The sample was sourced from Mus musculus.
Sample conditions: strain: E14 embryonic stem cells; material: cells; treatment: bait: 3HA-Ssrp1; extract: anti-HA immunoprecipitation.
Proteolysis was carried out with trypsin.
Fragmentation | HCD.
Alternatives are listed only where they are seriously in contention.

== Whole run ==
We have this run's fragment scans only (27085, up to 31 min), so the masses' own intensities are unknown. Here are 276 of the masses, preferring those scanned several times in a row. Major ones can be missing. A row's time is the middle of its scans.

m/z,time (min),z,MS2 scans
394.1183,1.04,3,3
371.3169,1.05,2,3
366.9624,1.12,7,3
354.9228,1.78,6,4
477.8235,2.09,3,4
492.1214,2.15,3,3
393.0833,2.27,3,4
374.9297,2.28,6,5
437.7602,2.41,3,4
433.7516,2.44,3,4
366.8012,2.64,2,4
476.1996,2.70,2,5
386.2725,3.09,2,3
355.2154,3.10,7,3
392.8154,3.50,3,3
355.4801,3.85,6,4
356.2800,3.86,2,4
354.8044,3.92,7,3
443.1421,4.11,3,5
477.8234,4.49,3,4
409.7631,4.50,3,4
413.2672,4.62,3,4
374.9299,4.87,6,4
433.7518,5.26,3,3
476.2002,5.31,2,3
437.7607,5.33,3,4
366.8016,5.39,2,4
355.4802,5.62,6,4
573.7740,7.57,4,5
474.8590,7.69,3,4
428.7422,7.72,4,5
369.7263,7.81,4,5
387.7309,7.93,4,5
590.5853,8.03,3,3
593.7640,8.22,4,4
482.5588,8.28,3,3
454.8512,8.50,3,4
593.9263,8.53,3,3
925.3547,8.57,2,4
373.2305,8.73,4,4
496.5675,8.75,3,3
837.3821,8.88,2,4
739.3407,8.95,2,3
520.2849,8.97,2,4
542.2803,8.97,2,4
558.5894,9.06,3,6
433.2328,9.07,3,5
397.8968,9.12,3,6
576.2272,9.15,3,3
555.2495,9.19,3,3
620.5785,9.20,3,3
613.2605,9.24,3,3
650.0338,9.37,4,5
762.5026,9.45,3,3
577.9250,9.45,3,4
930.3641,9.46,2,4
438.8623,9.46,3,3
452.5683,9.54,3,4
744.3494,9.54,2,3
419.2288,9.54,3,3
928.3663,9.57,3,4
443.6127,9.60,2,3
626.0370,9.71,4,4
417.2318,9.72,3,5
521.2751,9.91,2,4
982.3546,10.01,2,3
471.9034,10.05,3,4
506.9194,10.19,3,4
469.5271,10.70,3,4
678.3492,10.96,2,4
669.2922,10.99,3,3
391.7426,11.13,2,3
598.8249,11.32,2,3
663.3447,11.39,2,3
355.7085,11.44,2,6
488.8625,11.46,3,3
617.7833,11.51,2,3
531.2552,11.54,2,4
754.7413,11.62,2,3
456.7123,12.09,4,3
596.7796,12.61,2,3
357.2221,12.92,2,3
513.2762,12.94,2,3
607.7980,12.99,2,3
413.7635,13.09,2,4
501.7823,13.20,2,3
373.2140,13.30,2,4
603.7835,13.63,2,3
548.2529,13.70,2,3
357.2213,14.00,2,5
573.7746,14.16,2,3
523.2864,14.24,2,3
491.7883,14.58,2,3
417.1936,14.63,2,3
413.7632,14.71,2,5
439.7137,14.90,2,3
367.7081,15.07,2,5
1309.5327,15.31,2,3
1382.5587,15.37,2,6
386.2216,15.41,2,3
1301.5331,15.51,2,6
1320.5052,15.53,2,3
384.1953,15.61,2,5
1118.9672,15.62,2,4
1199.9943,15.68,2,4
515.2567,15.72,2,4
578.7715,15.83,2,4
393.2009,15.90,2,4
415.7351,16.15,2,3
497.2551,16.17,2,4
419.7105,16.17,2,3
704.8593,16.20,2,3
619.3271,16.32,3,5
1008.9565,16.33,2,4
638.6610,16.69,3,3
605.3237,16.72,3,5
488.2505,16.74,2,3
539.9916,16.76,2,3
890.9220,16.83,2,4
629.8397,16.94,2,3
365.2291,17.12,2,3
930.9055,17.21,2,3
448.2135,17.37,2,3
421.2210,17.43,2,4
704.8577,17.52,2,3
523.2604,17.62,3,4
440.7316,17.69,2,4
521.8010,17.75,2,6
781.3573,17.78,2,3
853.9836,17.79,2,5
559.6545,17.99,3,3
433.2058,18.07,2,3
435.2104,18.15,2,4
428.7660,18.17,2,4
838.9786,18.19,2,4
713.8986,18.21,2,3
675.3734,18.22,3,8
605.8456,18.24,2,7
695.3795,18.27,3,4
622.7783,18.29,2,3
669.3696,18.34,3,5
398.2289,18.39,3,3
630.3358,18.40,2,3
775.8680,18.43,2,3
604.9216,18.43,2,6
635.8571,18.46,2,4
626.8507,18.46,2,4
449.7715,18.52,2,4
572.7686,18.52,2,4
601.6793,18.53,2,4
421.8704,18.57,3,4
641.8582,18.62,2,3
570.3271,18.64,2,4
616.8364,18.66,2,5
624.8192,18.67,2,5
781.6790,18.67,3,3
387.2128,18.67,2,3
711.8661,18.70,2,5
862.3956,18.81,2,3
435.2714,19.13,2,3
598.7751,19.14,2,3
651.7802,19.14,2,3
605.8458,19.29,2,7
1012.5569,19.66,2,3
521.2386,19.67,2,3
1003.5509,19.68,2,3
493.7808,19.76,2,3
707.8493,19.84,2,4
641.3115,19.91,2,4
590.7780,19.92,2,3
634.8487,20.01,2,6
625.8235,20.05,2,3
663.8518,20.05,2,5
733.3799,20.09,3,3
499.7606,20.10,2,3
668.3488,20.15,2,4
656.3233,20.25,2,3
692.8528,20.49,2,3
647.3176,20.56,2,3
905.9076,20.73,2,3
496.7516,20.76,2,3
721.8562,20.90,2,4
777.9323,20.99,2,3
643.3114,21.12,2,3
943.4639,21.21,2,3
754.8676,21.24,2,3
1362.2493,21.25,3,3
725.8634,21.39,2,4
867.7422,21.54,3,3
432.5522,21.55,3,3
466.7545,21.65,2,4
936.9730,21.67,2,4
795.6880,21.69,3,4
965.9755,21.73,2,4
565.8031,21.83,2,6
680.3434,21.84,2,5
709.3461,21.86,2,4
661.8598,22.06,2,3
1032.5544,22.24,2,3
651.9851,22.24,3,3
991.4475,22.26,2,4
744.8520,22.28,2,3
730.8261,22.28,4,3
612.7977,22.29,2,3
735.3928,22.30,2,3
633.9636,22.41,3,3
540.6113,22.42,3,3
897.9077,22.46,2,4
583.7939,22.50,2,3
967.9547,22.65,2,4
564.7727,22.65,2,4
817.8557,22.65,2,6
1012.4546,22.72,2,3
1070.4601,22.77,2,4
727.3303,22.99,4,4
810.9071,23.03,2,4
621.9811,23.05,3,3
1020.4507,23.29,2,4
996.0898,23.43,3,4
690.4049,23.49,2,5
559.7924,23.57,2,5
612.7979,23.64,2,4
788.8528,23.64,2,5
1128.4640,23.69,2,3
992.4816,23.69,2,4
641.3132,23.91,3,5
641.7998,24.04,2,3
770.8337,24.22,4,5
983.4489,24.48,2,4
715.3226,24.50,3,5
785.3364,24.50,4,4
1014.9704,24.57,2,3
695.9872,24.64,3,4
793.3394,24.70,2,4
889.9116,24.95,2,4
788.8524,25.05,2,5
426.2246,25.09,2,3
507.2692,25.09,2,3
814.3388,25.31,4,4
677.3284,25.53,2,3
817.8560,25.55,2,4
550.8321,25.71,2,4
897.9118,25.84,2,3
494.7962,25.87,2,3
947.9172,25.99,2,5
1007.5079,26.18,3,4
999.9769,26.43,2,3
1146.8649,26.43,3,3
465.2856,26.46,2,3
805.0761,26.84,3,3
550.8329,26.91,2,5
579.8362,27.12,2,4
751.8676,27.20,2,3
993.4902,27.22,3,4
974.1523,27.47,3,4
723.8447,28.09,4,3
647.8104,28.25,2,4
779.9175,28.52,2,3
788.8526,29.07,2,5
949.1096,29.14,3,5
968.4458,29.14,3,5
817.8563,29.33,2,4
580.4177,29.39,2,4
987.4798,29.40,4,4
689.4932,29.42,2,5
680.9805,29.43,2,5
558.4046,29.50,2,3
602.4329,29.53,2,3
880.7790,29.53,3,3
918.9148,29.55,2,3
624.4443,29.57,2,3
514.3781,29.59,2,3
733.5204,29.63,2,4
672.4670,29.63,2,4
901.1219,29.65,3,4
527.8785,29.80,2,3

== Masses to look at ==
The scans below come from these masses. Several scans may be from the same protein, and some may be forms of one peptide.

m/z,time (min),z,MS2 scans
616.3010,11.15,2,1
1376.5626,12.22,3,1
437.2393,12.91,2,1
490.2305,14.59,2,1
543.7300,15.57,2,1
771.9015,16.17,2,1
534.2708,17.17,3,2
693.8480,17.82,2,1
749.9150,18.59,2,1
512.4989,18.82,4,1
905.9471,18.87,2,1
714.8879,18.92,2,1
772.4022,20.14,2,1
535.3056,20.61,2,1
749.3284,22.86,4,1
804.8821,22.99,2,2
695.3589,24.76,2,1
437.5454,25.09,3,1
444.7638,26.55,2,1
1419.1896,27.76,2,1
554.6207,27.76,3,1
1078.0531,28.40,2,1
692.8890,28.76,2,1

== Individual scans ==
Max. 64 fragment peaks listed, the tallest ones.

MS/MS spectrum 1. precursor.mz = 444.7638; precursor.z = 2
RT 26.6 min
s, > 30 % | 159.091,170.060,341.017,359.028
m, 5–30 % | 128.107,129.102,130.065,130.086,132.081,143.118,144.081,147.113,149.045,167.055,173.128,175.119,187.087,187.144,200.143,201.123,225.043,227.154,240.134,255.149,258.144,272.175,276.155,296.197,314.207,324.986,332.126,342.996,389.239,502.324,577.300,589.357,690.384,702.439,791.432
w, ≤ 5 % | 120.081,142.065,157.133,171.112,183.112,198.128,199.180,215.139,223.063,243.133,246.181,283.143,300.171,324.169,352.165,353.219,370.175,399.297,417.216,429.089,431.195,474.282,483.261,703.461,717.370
Suggested sequence: WLSLIEK
How sure: 99%
Close rivals: nothing close
Explained peaks:
m/z 129.102: y1-H2O
m/z 130.086: y1-NH3
m/z 147.113: y1
m/z 159.091: immonium W
m/z 258.144: y2-H2O
m/z 272.175: a2
m/z 276.155: y2
m/z 296.197: LSL-H2O internal
m/z 300.171: b2
m/z 314.207: LSL internal
m/z 389.239: y3
m/z 502.324: y4
m/z 589.357: y5
m/z 702.439: y6

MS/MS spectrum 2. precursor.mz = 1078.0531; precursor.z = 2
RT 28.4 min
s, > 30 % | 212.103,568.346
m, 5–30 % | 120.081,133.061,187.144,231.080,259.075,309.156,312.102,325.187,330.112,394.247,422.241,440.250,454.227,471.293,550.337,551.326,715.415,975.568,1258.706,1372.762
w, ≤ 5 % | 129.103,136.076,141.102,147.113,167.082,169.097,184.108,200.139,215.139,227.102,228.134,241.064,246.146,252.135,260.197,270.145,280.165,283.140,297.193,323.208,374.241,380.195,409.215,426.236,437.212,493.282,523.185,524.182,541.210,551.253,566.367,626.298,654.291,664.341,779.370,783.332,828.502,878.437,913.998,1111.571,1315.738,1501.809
Suggested sequence: C[+58.0055]PAPNLEGGPSVFIFPPNIK
How sure: 90%
Close rivals: nothing close
Explained peaks:
m/z 120.081: immonium F
m/z 129.103: y1-H2O
m/z 141.102: PA-CO internal
m/z 147.113: y1
m/z 169.097: PA internal
m/z 184.108: PN-CO internal
m/z 200.139: NL-CO internal
m/z 212.103: PN internal
m/z 228.134: NL internal
m/z 231.080: a2
m/z 241.064: b2-H2O
m/z 259.075: b2
m/z 260.197: y2
m/z 283.140: APN internal
m/z 309.156: PPN internal
m/z 312.102: b3-H2O
m/z 325.187: PNL internal
m/z 330.112: b3
m/z 374.241: y3
m/z 380.195: PAPN internal
m/z 422.241: PPNI internal
m/z 454.227: PNLE internal
m/z 471.293: y4
m/z 524.182: b5-NH3
m/z 541.210: b5
m/z 568.346: y5
m/z 626.298: a6
m/z 654.291: b6
m/z 715.415: y6
m/z 783.332: b7
m/z 828.502: y7
m/z 975.568: y8
m/z 1315.738: y12
m/z 1372.762: y13
m/z 1501.809: y14

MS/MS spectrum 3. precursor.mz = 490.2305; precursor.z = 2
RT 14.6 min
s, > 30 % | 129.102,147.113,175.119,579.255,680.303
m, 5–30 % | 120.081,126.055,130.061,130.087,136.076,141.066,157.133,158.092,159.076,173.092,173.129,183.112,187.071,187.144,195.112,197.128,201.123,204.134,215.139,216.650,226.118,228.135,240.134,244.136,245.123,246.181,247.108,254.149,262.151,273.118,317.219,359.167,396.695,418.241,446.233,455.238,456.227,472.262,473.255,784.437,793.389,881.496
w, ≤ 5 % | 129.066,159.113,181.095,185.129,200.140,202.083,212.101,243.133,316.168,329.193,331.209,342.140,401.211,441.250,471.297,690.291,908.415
Suggested sequence: ADLTC[+58.0055]SGVR
How sure: 90%
Close rivals: nothing close
Explained peaks:
m/z 158.092: y1-NH3
m/z 159.076: a2
m/z 175.119: y1
m/z 187.071: b2
m/z 331.209: y3
m/z 401.211: y4-NH3
m/z 418.241: y4
m/z 579.255: y5
m/z 680.303: y6
m/z 793.389: y7
m/z 908.415: y8

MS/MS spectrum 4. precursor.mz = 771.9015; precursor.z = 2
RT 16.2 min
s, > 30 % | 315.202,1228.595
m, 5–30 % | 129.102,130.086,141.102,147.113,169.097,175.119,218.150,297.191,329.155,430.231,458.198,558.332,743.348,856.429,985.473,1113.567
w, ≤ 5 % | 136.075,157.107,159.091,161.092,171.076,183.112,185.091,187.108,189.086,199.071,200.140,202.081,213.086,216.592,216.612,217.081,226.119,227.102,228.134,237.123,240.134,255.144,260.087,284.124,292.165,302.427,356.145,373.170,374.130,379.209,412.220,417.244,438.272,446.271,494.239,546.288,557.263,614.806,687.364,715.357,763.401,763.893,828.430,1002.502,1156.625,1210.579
Suggested sequence: RGDEVWIEKDPAK
How sure: 99%
Close rivals: nothing close
Explained peaks:
m/z 129.102: y1-H2O
m/z 130.086: y1-NH3
m/z 141.102: PA-CO internal
m/z 147.113: y1
m/z 159.091: immonium W
m/z 169.097: PA internal
m/z 185.091: DP-CO internal
m/z 200.140: y2-H2O
m/z 213.086: DP internal
m/z 218.150: y2
m/z 284.124: DPA internal
m/z 297.191: y3-H2O
m/z 315.202: y3
m/z 329.155: b3
m/z 373.170: EKD internal
m/z 412.220: y4-H2O
m/z 430.231: y4
m/z 458.198: b4
m/z 557.263: b5
m/z 614.806: b10(2+)
m/z 687.364: y6
m/z 715.357: a6
m/z 743.348: b6
m/z 828.430: a7
m/z 856.429: b7
m/z 985.473: b8
m/z 1113.567: b9
m/z 1210.579: b10-H2O
m/z 1228.595: b10

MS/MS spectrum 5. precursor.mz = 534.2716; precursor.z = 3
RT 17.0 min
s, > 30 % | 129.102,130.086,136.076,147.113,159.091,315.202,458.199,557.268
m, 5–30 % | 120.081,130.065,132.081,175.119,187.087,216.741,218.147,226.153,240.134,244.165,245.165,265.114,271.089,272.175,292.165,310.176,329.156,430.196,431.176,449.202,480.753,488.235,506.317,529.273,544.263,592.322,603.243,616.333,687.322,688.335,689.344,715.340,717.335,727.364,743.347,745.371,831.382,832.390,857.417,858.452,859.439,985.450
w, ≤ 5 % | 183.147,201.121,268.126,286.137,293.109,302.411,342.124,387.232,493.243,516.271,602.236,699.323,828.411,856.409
Suggested sequence: RGDEVWIEK[+58.0055]DPAK
How sure: 45%
Close rivals: nothing close
Explained peaks:
m/z 129.102: y1-H2O
m/z 130.086: y1-NH3
m/z 147.113: y1
m/z 159.091: immonium W
m/z 201.121: y2-NH3
m/z 218.147: y2
m/z 315.202: y3
m/z 329.156: b3
m/z 431.176: EK[+58.0055]D internal
m/z 458.199: b4
m/z 493.243: b8(2+)
m/z 529.273: a5
m/z 544.263: IEK[+58.0055]D internal
m/z 557.268: b5
m/z 616.333: y5
m/z 727.364: y6-H2O
m/z 743.347: b6
m/z 745.371: y6
m/z 858.452: y7

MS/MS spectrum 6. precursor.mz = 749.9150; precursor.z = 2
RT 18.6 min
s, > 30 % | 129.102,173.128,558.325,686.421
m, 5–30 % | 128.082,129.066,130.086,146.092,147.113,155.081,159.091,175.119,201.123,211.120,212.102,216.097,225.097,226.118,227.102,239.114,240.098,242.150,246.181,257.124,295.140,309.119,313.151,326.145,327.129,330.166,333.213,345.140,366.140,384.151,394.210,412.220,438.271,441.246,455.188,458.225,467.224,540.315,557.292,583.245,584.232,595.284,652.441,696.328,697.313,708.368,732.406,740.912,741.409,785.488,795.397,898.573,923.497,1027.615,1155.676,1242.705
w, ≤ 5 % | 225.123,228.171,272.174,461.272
Suggested sequence: QQSGAELVKPGASVK
How sure: 99%
Close rivals: nothing close
Explained peaks:
m/z 129.066: GA internal
m/z 129.102: y1-H2O
m/z 130.086: y1-NH3
m/z 147.113: y1
m/z 155.081: PG internal
m/z 216.097: QS internal
m/z 226.118: PGA internal
m/z 228.171: y2-H2O
m/z 239.114: b2-H2O
m/z 240.098: b2-NH3
m/z 246.181: y2
m/z 257.124: b2
m/z 313.151: PGAS internal
m/z 326.145: b3-H2O
m/z 327.129: b3-NH3
m/z 333.213: y3
m/z 345.140: SGAE internal
m/z 384.151: b4-NH3
m/z 412.220: PGASV internal
m/z 455.188: b5-NH3
m/z 461.272: y5
m/z 540.315: y6-H2O
m/z 558.325: y6
m/z 583.245: b6-H2O
m/z 584.232: b6-NH3
m/z 686.421: y7
m/z 696.328: b7-H2O
m/z 697.313: b7-NH3
m/z 740.912: prec-H2O(2+)
m/z 741.409: prec-NH3(2+)
m/z 785.488: y8
m/z 795.397: b8-H2O
m/z 898.573: y9
m/z 923.497: b9-H2O
m/z 1027.615: y10
m/z 1155.676: y12
m/z 1242.705: y13

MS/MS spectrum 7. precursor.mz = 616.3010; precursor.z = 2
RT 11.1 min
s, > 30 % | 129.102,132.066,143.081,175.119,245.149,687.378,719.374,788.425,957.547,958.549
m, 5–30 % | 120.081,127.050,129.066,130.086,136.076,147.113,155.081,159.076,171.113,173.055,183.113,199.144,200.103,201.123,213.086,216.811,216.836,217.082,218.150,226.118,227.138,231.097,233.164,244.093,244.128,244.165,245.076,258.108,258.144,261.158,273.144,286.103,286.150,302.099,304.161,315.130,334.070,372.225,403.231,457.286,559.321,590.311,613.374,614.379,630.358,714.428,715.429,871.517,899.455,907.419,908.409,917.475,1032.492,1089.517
Suggested sequence: AAGDETGAK[+27.9949]VER
How sure: 90%
Close rivals: nothing close
Explained peaks:
m/z 143.081: b2
m/z 175.119: y1
m/z 200.103: b3
m/z 244.093: AGD internal
m/z 286.150: y2-H2O
m/z 302.099: GDE internal
m/z 304.161: y2
m/z 315.130: b4
m/z 403.231: y3
m/z 559.321: y4
m/z 630.358: y5
m/z 687.378: y6
m/z 788.425: y7
m/z 899.455: y8-H2O
m/z 917.475: y8
m/z 1032.492: y9
m/z 1089.517: y10

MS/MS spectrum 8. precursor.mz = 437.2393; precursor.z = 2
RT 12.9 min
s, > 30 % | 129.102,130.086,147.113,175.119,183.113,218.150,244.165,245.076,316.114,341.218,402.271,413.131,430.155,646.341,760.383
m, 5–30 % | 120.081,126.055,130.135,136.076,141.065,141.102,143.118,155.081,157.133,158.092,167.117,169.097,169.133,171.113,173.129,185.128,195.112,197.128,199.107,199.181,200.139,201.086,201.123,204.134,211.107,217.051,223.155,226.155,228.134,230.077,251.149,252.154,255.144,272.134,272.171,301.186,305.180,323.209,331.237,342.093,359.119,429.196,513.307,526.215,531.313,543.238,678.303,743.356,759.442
Suggested sequence: LNDEAIAK
How sure: 99%
Close rivals: nothing close
Explained peaks:
m/z 129.102: y1-H2O
m/z 130.086: y1-NH3
m/z 147.113: y1
m/z 200.139: a2
m/z 201.123: y2-NH3
m/z 211.107: b2-NH3
m/z 218.150: y2
m/z 228.134: b2
m/z 316.114: DEA internal
m/z 331.237: y3
m/z 359.119: NDE internal
m/z 402.271: y4
m/z 429.196: DEAI internal
m/z 430.155: NDEA internal
m/z 513.307: y5-H2O
m/z 526.215: b5-NH3
m/z 531.313: y5
m/z 543.238: b5
m/z 646.341: y6
m/z 743.356: y7-NH3
m/z 760.383: y7

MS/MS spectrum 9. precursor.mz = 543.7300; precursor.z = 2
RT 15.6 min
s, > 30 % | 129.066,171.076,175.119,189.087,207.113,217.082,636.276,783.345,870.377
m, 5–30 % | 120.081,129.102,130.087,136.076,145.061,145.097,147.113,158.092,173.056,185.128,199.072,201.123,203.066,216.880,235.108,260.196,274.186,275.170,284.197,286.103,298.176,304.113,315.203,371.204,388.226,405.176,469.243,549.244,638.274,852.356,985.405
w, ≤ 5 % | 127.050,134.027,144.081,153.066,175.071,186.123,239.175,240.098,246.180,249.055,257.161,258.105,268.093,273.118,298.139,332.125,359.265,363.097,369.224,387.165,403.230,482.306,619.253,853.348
Suggested sequence: TDSFSC[+58.0055]NVR
How sure: 90%
Close rivals: nothing close
Explained peaks:
m/z 120.081: immonium F
m/z 158.092: y1-NH3
m/z 175.071: DS-CO internal
m/z 175.119: y1
m/z 189.087: a2
m/z 199.072: b2-H2O
m/z 203.066: DS internal
m/z 207.113: SF-CO internal
m/z 217.082: b2
m/z 235.108: SF internal
m/z 249.055: SC[+58.0055] internal
m/z 257.161: y2-NH3
m/z 274.186: y2
m/z 286.103: b3-H2O
m/z 304.113: b3
m/z 363.097: SC[+58.0055]N internal
m/z 371.204: y3-NH3
m/z 388.226: y3
m/z 549.244: y4
m/z 619.253: y5-NH3
m/z 636.276: y5
m/z 783.345: y6
m/z 853.348: y7-NH3
m/z 870.377: y7
m/z 985.405: y8

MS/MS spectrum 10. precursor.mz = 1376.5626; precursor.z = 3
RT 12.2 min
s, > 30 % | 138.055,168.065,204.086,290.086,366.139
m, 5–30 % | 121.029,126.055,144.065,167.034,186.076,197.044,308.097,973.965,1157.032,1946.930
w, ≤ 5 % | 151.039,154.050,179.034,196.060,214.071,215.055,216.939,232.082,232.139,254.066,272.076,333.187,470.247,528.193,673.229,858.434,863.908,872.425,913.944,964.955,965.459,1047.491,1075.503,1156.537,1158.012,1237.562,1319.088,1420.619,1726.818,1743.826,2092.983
Suggested sequence: VLTNQESPYQN[+2382.8202]HTGR selected as M+1
How sure: 90%
Close rivals: nothing close
Explained peaks:
m/z 138.055: oxonium HexNAc fragment
m/z 144.065: oxonium HexNAc fragment
m/z 168.065: oxonium HexNAc-2H2O
m/z 186.076: oxonium HexNAc-H2O
m/z 204.086: oxonium HexNAc
m/z 232.139: y2
m/z 290.086: oxonium NeuGc-H2O
m/z 308.097: oxonium NeuGc
m/z 333.187: y3
m/z 366.139: oxonium HexHexNAc
m/z 470.247: y4
m/z 528.193: oxonium Hex2HexNAc
m/z 872.425: Y0(2+)
m/z 973.965: Y1(2+)
m/z 1075.503: Y2(2+)
m/z 1156.537: Y3(2+)
m/z 1157.032: Y3(2+) M+1
m/z 1237.562: Y4(2+)
m/z 1743.826: Y0
m/z 1946.930: Y1
m/z 2092.983: Y1+Fuc

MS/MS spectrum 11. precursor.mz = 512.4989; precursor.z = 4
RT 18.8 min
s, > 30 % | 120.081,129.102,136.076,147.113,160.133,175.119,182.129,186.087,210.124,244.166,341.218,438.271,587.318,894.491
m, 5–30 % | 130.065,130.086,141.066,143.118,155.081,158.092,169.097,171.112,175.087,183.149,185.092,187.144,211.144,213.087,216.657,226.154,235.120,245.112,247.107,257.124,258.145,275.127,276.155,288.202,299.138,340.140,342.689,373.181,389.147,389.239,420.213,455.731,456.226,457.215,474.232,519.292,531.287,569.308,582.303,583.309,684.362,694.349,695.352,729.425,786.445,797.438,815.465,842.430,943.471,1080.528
Suggested sequence: no peptide assigned

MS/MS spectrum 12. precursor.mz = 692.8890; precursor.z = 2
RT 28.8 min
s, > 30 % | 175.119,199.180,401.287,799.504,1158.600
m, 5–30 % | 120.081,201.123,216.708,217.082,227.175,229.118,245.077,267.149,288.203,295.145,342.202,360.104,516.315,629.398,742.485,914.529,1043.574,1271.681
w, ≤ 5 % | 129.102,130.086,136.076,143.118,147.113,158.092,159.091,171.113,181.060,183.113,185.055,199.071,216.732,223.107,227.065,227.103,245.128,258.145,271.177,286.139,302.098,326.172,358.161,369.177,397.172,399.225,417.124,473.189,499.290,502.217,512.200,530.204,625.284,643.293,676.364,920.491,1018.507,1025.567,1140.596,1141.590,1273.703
Suggested sequence: ILDEDGLLDLIR
How sure: 99%
Close rivals: nothing close
Explained peaks:
m/z 143.118: GL-CO internal
m/z 158.092: y1-NH3
m/z 171.113: GL internal
m/z 175.119: y1
m/z 199.180: a2
m/z 201.123: LD-CO internal
m/z 217.082: DE-CO internal
m/z 227.065: DE-H2O internal
m/z 227.175: b2
m/z 229.118: LD internal
m/z 245.077: DE internal
m/z 271.177: y2-NH3
m/z 286.139: DGL internal
m/z 288.203: y2
m/z 302.098: EDG internal
m/z 342.202: b3
m/z 358.161: LDE internal
m/z 360.104: DED internal
m/z 399.225: DGLL internal
m/z 401.287: y3
m/z 417.124: DEDG internal
m/z 473.189: LDED internal
m/z 499.290: y4-NH3
m/z 516.315: y4
m/z 625.284: b6-H2O
m/z 629.398: y5
m/z 643.293: b6
m/z 742.485: y6
m/z 799.504: y7
m/z 914.529: y8
m/z 1025.567: y9-H2O
m/z 1043.574: y9
m/z 1140.596: y10-H2O
m/z 1158.600: y10
m/z 1271.681: y11

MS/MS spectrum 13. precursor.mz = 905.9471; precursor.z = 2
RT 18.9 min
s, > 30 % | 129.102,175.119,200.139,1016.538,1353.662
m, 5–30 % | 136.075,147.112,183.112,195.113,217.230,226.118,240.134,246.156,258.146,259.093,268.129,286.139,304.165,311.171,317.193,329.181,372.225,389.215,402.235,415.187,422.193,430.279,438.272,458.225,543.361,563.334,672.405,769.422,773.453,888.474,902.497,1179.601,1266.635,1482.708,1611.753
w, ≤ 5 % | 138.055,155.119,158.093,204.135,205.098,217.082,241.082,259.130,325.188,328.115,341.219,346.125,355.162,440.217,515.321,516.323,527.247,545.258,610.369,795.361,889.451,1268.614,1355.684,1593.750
Suggested sequence: AKEESSYNETELLAAR
How sure: 99%
Close rivals: nothing close
Explained peaks:
m/z 136.075: immonium Y
m/z 158.093: y1-NH3
m/z 175.119: y1
m/z 183.112: b2-NH3
m/z 200.139: b2
m/z 217.082: ES internal
m/z 240.134: KE-H2O internal
m/z 241.082: EE-H2O internal
m/z 246.156: y2
m/z 258.146: KE internal
m/z 259.093: EE internal
m/z 311.171: b3-H2O
m/z 317.193: y3
m/z 328.115: EES-H2O internal
m/z 329.181: b3
m/z 346.125: EES internal
m/z 430.279: y4
m/z 440.217: b4-H2O
m/z 458.225: b4
m/z 527.247: b5-H2O
m/z 543.361: y5
m/z 545.258: b5
m/z 672.405: y6
m/z 773.453: y7
m/z 902.497: y8
m/z 1016.538: y9
m/z 1179.601: y10
m/z 1266.635: y11
m/z 1353.662: y12
m/z 1482.708: y13
m/z 1593.750: y14-H2O
m/z 1611.753: y14

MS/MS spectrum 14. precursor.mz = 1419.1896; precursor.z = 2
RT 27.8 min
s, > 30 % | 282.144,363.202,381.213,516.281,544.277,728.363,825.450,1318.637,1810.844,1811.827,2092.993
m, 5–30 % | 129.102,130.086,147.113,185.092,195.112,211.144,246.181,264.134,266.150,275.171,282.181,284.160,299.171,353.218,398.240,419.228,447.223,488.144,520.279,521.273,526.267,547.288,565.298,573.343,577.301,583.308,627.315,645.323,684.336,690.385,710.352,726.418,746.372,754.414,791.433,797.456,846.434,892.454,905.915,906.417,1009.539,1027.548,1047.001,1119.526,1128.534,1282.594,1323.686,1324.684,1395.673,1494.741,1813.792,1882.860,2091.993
Suggested sequence: TTPPSVYPLAPGC[+58.0055]GDTTGSSVTLGC[+58.0055]LVK
How sure: 90%
Close rivals: nothing close
Explained peaks:
m/z 129.102: y1-H2O
m/z 130.086: y1-NH3
m/z 147.113: y1
m/z 185.092: b2-H2O
m/z 246.181: y2
m/z 266.150: PSV-H2O internal
m/z 282.144: b3-H2O
m/z 282.181: PLA internal
m/z 284.160: PSV internal
m/z 381.213: PPSV internal
m/z 447.223: PSVY internal
m/z 488.144: PGC[+58.0055]GD internal
m/z 520.279: y4
m/z 544.277: PPSVY internal
m/z 565.298: b6-H2O
m/z 577.301: y5
m/z 583.308: b6
m/z 690.385: y6
m/z 728.363: b7-H2O
m/z 746.372: b7
m/z 791.433: y7
m/z 905.915: y18(2+)
m/z 906.417: y18(2+) M+1
m/z 1009.539: b10-H2O
m/z 1027.548: b10
m/z 1119.526: y22-NH3(2+)
m/z 1323.686: y13
m/z 1324.684: y13 M+1
m/z 2091.993: y21

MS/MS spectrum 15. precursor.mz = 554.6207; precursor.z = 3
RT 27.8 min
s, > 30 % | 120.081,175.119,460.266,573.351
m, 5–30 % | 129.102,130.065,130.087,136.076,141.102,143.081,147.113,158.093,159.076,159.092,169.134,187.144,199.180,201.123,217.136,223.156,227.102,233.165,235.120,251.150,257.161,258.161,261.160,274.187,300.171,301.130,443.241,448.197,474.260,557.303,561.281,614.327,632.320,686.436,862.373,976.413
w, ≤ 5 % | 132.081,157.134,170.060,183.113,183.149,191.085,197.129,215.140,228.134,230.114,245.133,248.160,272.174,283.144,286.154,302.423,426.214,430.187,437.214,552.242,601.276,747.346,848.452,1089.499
Suggested sequence: FYHLADDNLIWVR
How sure: 99%
Close rivals: nothing close
Explained peaks:
m/z 120.081: immonium F
m/z 136.076: immonium Y
m/z 158.093: y1-NH3
m/z 159.092: immonium W
m/z 175.119: y1
m/z 223.156: HL-CO internal
m/z 228.134: NL internal
m/z 251.150: HL internal
m/z 257.161: y2-NH3
m/z 258.161: WV-CO internal
m/z 272.174: IW-CO internal
m/z 274.187: y2
m/z 283.144: a2
m/z 286.154: WV internal
m/z 300.171: IW internal
m/z 301.130: YH internal
m/z 430.187: b3-H2O
m/z 437.214: HLAD internal
m/z 443.241: y3-NH3
m/z 448.197: b3
m/z 460.266: y3
m/z 561.281: b4
m/z 573.351: y4
m/z 632.320: b5
m/z 686.436: y5
m/z 747.346: b6
m/z 862.373: b7
m/z 976.413: b8
m/z 1089.499: b9

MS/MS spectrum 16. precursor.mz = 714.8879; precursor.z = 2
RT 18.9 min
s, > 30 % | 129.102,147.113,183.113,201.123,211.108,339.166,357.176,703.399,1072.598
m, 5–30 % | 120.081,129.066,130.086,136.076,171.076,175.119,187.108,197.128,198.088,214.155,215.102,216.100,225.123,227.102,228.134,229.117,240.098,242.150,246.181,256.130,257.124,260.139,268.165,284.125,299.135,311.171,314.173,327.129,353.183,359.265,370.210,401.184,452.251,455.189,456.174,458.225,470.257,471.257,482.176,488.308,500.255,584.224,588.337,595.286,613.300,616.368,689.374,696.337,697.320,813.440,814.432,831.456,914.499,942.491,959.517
Suggested sequence: EVQLQQSGAELVK
How sure: 99%
Close rivals: nothing close
Explained peaks:
m/z 129.066: GA internal
m/z 129.102: y1-H2O
m/z 130.086: y1-NH3
m/z 147.113: y1
m/z 198.088: QS-H2O internal
m/z 201.123: a2
m/z 211.108: b2-H2O
m/z 214.155: QL-CO internal
m/z 216.100: QS internal
m/z 228.134: VQ internal
m/z 229.117: b2
m/z 242.150: QL internal
m/z 246.181: y2
m/z 257.124: QQ internal
m/z 314.173: AEL internal
m/z 339.166: b3-H2O
m/z 357.176: b3
m/z 359.265: y3
m/z 370.210: QLQ internal
m/z 452.251: b4-H2O
m/z 470.257: b4
m/z 471.257: y9-H2O(2+)
m/z 488.308: y4
m/z 616.368: y6
m/z 703.399: y7
m/z 813.440: y8-H2O
m/z 814.432: y8-NH3
m/z 831.456: y8
m/z 942.491: y9-NH3
m/z 959.517: y9
m/z 1072.598: y10

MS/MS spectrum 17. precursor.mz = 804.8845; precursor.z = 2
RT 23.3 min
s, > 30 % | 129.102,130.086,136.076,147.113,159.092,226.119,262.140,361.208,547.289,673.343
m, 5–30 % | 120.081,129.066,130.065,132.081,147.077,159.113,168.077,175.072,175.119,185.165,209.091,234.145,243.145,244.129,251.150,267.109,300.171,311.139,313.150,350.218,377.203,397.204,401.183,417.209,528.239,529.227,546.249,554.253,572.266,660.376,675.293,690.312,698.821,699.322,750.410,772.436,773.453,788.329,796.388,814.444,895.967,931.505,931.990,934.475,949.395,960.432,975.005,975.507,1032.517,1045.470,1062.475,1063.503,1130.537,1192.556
Suggested sequence: SSNKEEC[+58.0055]LLWVDK
How sure: 90%
Close rivals: nothing close
Explained peaks:
m/z 129.102: y1-H2O
m/z 130.086: y1-NH3
m/z 147.077: a2
m/z 147.113: y1
m/z 159.092: immonium W
m/z 175.072: b2
m/z 243.145: NK internal
m/z 244.129: y2-H2O
m/z 262.140: y2
m/z 300.171: LW internal
m/z 361.208: y3
m/z 401.183: WVD internal
m/z 417.209: b4
m/z 528.239: b5-H2O
m/z 529.227: b5-NH3
m/z 546.249: b5
m/z 547.289: y4
m/z 660.376: y5
m/z 675.293: b6
m/z 773.453: y6
m/z 934.475: y7
m/z 949.395: b8
m/z 1062.475: b9
m/z 1063.503: y8
m/z 1192.556: y9

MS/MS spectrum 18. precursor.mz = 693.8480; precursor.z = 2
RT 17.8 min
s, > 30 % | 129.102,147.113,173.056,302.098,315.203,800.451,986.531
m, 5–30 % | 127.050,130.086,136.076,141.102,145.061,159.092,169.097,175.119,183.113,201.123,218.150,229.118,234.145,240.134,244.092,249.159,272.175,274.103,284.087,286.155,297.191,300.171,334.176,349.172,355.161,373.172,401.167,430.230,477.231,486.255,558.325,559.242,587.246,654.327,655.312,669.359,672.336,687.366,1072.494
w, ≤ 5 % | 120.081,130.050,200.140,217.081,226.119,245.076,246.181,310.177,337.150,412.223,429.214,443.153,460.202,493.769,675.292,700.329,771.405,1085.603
Relative to scan 4, this peptide measures about 156.11 Da lighter. Shared peaks include scan 4's y1, y2, y3, y4 and y6. Moved by the same mass: scan 4's b4 to 302.098 (b3 here), b5 to 401.167 (b4 here), b6 to 587.246 (b5 here), b7 to 700.329 (b6 here), b10 to 1072.494 (b9 here).
Suggested sequence: GDEVWIEKDPAK
How sure: 99%
Close rivals: nothing close
Explained peaks:
m/z 129.102: y1-H2O
m/z 130.086: y1-NH3
m/z 141.102: PA-CO internal
m/z 145.061: a2
m/z 147.113: y1
m/z 159.092: immonium W
m/z 169.097: PA internal
m/z 173.056: b2
m/z 200.140: y2-H2O
m/z 201.123: y2-NH3
m/z 217.081: DE-CO internal
m/z 218.150: y2
m/z 229.118: EV internal
m/z 245.076: DE internal
m/z 272.175: WI-CO internal
m/z 274.103: a3
m/z 284.087: b3-H2O
m/z 286.155: VW internal
m/z 297.191: y3-H2O
m/z 300.171: WI internal
m/z 302.098: b3
m/z 315.203: y3
m/z 373.172: a4
m/z 401.167: b4
m/z 412.223: y4-H2O
m/z 429.214: WIE internal
m/z 430.230: y4
m/z 486.255: IEKD internal
m/z 493.769: y8(2+)
m/z 558.325: y5
m/z 587.246: b5
m/z 669.359: y6-H2O
m/z 672.336: a6
m/z 687.366: y6
m/z 700.329: b6
m/z 800.451: y7
m/z 986.531: y8
m/z 1072.494: b9
m/z 1085.603: y9

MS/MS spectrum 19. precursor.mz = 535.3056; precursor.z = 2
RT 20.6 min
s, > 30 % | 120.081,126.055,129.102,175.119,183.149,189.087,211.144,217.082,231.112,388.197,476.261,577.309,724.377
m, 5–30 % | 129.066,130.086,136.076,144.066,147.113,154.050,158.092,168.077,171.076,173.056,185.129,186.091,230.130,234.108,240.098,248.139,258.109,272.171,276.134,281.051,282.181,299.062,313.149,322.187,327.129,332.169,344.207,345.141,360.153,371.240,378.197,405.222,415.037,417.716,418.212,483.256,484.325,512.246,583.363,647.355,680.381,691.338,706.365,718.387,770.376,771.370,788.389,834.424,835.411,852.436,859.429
Suggested sequence: KFFGVISSGK
How sure: 60%
Close rivals: nothing close
Explained peaks:
m/z 120.081: immonium F
m/z 129.102: y1-H2O
m/z 130.086: y1-NH3
m/z 147.113: y1
m/z 378.197: y4
m/z 405.222: b3-H2O

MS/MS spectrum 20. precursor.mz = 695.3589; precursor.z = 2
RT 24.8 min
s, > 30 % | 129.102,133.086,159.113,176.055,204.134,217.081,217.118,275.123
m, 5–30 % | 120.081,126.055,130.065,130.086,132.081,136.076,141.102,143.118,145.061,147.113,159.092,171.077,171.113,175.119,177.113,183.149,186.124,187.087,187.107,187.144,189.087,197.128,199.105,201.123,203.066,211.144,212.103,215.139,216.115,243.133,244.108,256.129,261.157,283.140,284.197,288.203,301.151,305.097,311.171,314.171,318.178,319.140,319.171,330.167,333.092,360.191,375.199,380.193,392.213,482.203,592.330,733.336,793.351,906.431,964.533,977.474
Suggested sequence: AVLEALGSC[+58.0055]LNNK
How sure: 90%
Close rivals: nothing close
Explained peaks:
m/z 129.102: y1-H2O
m/z 130.086: y1-NH3
m/z 143.118: a2
m/z 147.113: y1
m/z 171.113: b2
m/z 261.157: y2
m/z 284.197: b3
m/z 375.199: y3
m/z 793.351: y7
m/z 906.431: y8
m/z 977.474: y9

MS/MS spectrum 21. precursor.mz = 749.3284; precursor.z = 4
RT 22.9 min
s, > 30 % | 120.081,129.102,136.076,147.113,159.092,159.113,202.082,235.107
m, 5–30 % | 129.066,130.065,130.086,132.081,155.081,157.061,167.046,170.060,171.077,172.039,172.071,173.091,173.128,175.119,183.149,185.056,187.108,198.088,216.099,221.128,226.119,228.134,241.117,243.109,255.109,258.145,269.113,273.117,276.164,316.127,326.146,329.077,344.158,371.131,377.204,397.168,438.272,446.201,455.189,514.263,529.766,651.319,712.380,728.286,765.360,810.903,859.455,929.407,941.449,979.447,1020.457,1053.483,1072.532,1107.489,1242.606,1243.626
Suggested sequence: unknown

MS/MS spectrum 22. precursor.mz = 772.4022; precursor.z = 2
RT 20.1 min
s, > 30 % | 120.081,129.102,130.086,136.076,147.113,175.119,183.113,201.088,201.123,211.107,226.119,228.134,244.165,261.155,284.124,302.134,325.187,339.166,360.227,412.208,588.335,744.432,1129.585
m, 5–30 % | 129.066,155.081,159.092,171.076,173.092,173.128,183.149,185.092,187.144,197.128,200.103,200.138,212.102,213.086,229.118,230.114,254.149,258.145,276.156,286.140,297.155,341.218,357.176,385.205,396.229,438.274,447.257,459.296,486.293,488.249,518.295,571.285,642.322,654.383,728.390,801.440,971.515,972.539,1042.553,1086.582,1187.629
Suggested sequence: EVQTNDLK[+27.9949]EVVNK
How sure: 90%
Close rivals: nothing close
Explained peaks:
m/z 129.102: y1-H2O
m/z 130.086: y1-NH3
m/z 147.113: y1
m/z 201.123: a2
m/z 211.107: b2-H2O
m/z 229.118: b2
m/z 261.155: y2
m/z 339.166: b3-H2O
m/z 357.176: b3
m/z 360.227: y3
m/z 459.296: y4
m/z 588.335: y5
m/z 642.322: b11(2+)
m/z 744.432: y6
m/z 972.539: y8
m/z 1086.582: y9
m/z 1187.629: y10

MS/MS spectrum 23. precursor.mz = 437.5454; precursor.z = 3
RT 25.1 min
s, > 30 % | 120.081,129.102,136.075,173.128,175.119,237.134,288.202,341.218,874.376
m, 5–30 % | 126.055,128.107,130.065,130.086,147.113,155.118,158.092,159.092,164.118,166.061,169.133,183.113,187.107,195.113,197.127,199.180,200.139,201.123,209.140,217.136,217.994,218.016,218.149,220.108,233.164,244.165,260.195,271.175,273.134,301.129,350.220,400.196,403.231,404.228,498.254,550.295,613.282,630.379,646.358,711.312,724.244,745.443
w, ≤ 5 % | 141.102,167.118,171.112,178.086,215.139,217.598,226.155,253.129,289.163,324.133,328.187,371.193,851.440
Suggested sequence: SLVHYC[+58.0055]FDLR
How sure: 90%
Close rivals: nothing close
Explained peaks:
m/z 120.081: immonium F
m/z 136.075: immonium Y
m/z 158.092: y1-NH3
m/z 173.128: a2
m/z 175.119: y1
m/z 183.113: b2-H2O
m/z 201.123: b2
m/z 209.140: VH-CO internal
m/z 237.134: VH internal
m/z 271.175: y2-NH3
m/z 273.134: HY-CO internal
m/z 288.202: y2
m/z 301.129: HY internal
m/z 350.220: LVH internal
m/z 400.196: VHY internal
m/z 403.231: y3
m/z 550.295: y4
m/z 711.312: y5
m/z 874.376: y6

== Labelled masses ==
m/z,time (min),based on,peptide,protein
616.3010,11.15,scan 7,AAGDETGAK[+27.9949]VER,Rps3a
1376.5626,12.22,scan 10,VLTNQESPYQN[+2382.8202]HTGR selected as M+1,C1qa
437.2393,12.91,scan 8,LNDEAIAK,Rfc1
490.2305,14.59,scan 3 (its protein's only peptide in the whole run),ADLTC[+58.0055]SGVR,Znhit6 (rests on one peptide)
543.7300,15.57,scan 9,TDSFSC[+58.0055]NVR,Ighg
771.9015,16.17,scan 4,RGDEVWIEKDPAK,C1qa
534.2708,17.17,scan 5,RGDEVWIEK[+58.0055]DPAK (only a guess),"C1qa, if the peptide is right"
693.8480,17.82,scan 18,GDEVWIEKDPAK,C1qa
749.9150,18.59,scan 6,QQSGAELVKPGASVK,VDJ complex (A0NA69)
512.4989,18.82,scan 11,not assigned,-
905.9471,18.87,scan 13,AKEESSYNETELLAAR,Rfc1
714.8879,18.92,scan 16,EVQLQQSGAELVK,VDJ complex (A0NA69)
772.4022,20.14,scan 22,EVQTNDLK[+27.9949]EVVNK,Rps3a
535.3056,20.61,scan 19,KFFGVISSGK (uncertain),"Rfc1, if the peptide is right"
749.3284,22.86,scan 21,not assigned,-
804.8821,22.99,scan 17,SSNKEEC[+58.0055]LLWVDK,Rfc1
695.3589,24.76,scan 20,AVLEALGSC[+58.0055]LNNK,Shmt1
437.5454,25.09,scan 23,SLVHYC[+58.0055]FDLR,Rfc1
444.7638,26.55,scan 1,WLSLIEK,Fbxo15 (or a close relative)
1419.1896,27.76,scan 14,TTPPSVYPLAPGC[+58.0055]GDTTGSSVTLGC[+58.0055]LVK,Ighg
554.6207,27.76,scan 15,FYHLADDNLIWVR,Fbxo15
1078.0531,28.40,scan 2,C[+58.0055]PAPNLEGGPSVFIFPPNIK,Ighg
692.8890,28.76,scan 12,ILDEDGLLDLIR,Rfc1

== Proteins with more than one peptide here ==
- Scans 1 and 15: 2 peptides of F-box only protein 15 (Fbxo15, Q9QZN0). These scans cover residues 28-40 and 189-195 of its 433 residues. 1 of the peptides could also come from a close relative.
- Scans 2, 9 and 14: 3 peptides of Ighg protein (Ighg, Q8R3H6). These scans cover residues 141-168, 256-275 and 447-455 of its 474 residues.
- Scans 4, 10 and 18: 3 peptides of Complement C1q subcomponent subunit A (C1qa, P98086). These scans cover residues 136-150 and 211-223 of its 245 residues. Scan 5 may belong here too.
- Scans 6 and 16: 2 peptides of VDJ complex (A0NA69). These scans cover residues 20-38 of its 122 residues.
- Scans 7 and 22: 2 peptides of Small ribosomal subunit protein eS1 (Rps3a, P97351). These scans cover residues 175-187 and 241-252 of its 264 residues.
- Scans 8, 12, 13, 17 and 23: 5 peptides of Replication factor C subunit 1 (Rfc1, P35601). These scans cover residues 197-204, 321-336, 466-477, 561-573 and 746-755 of its 1131 residues. Scan 19 may belong here too.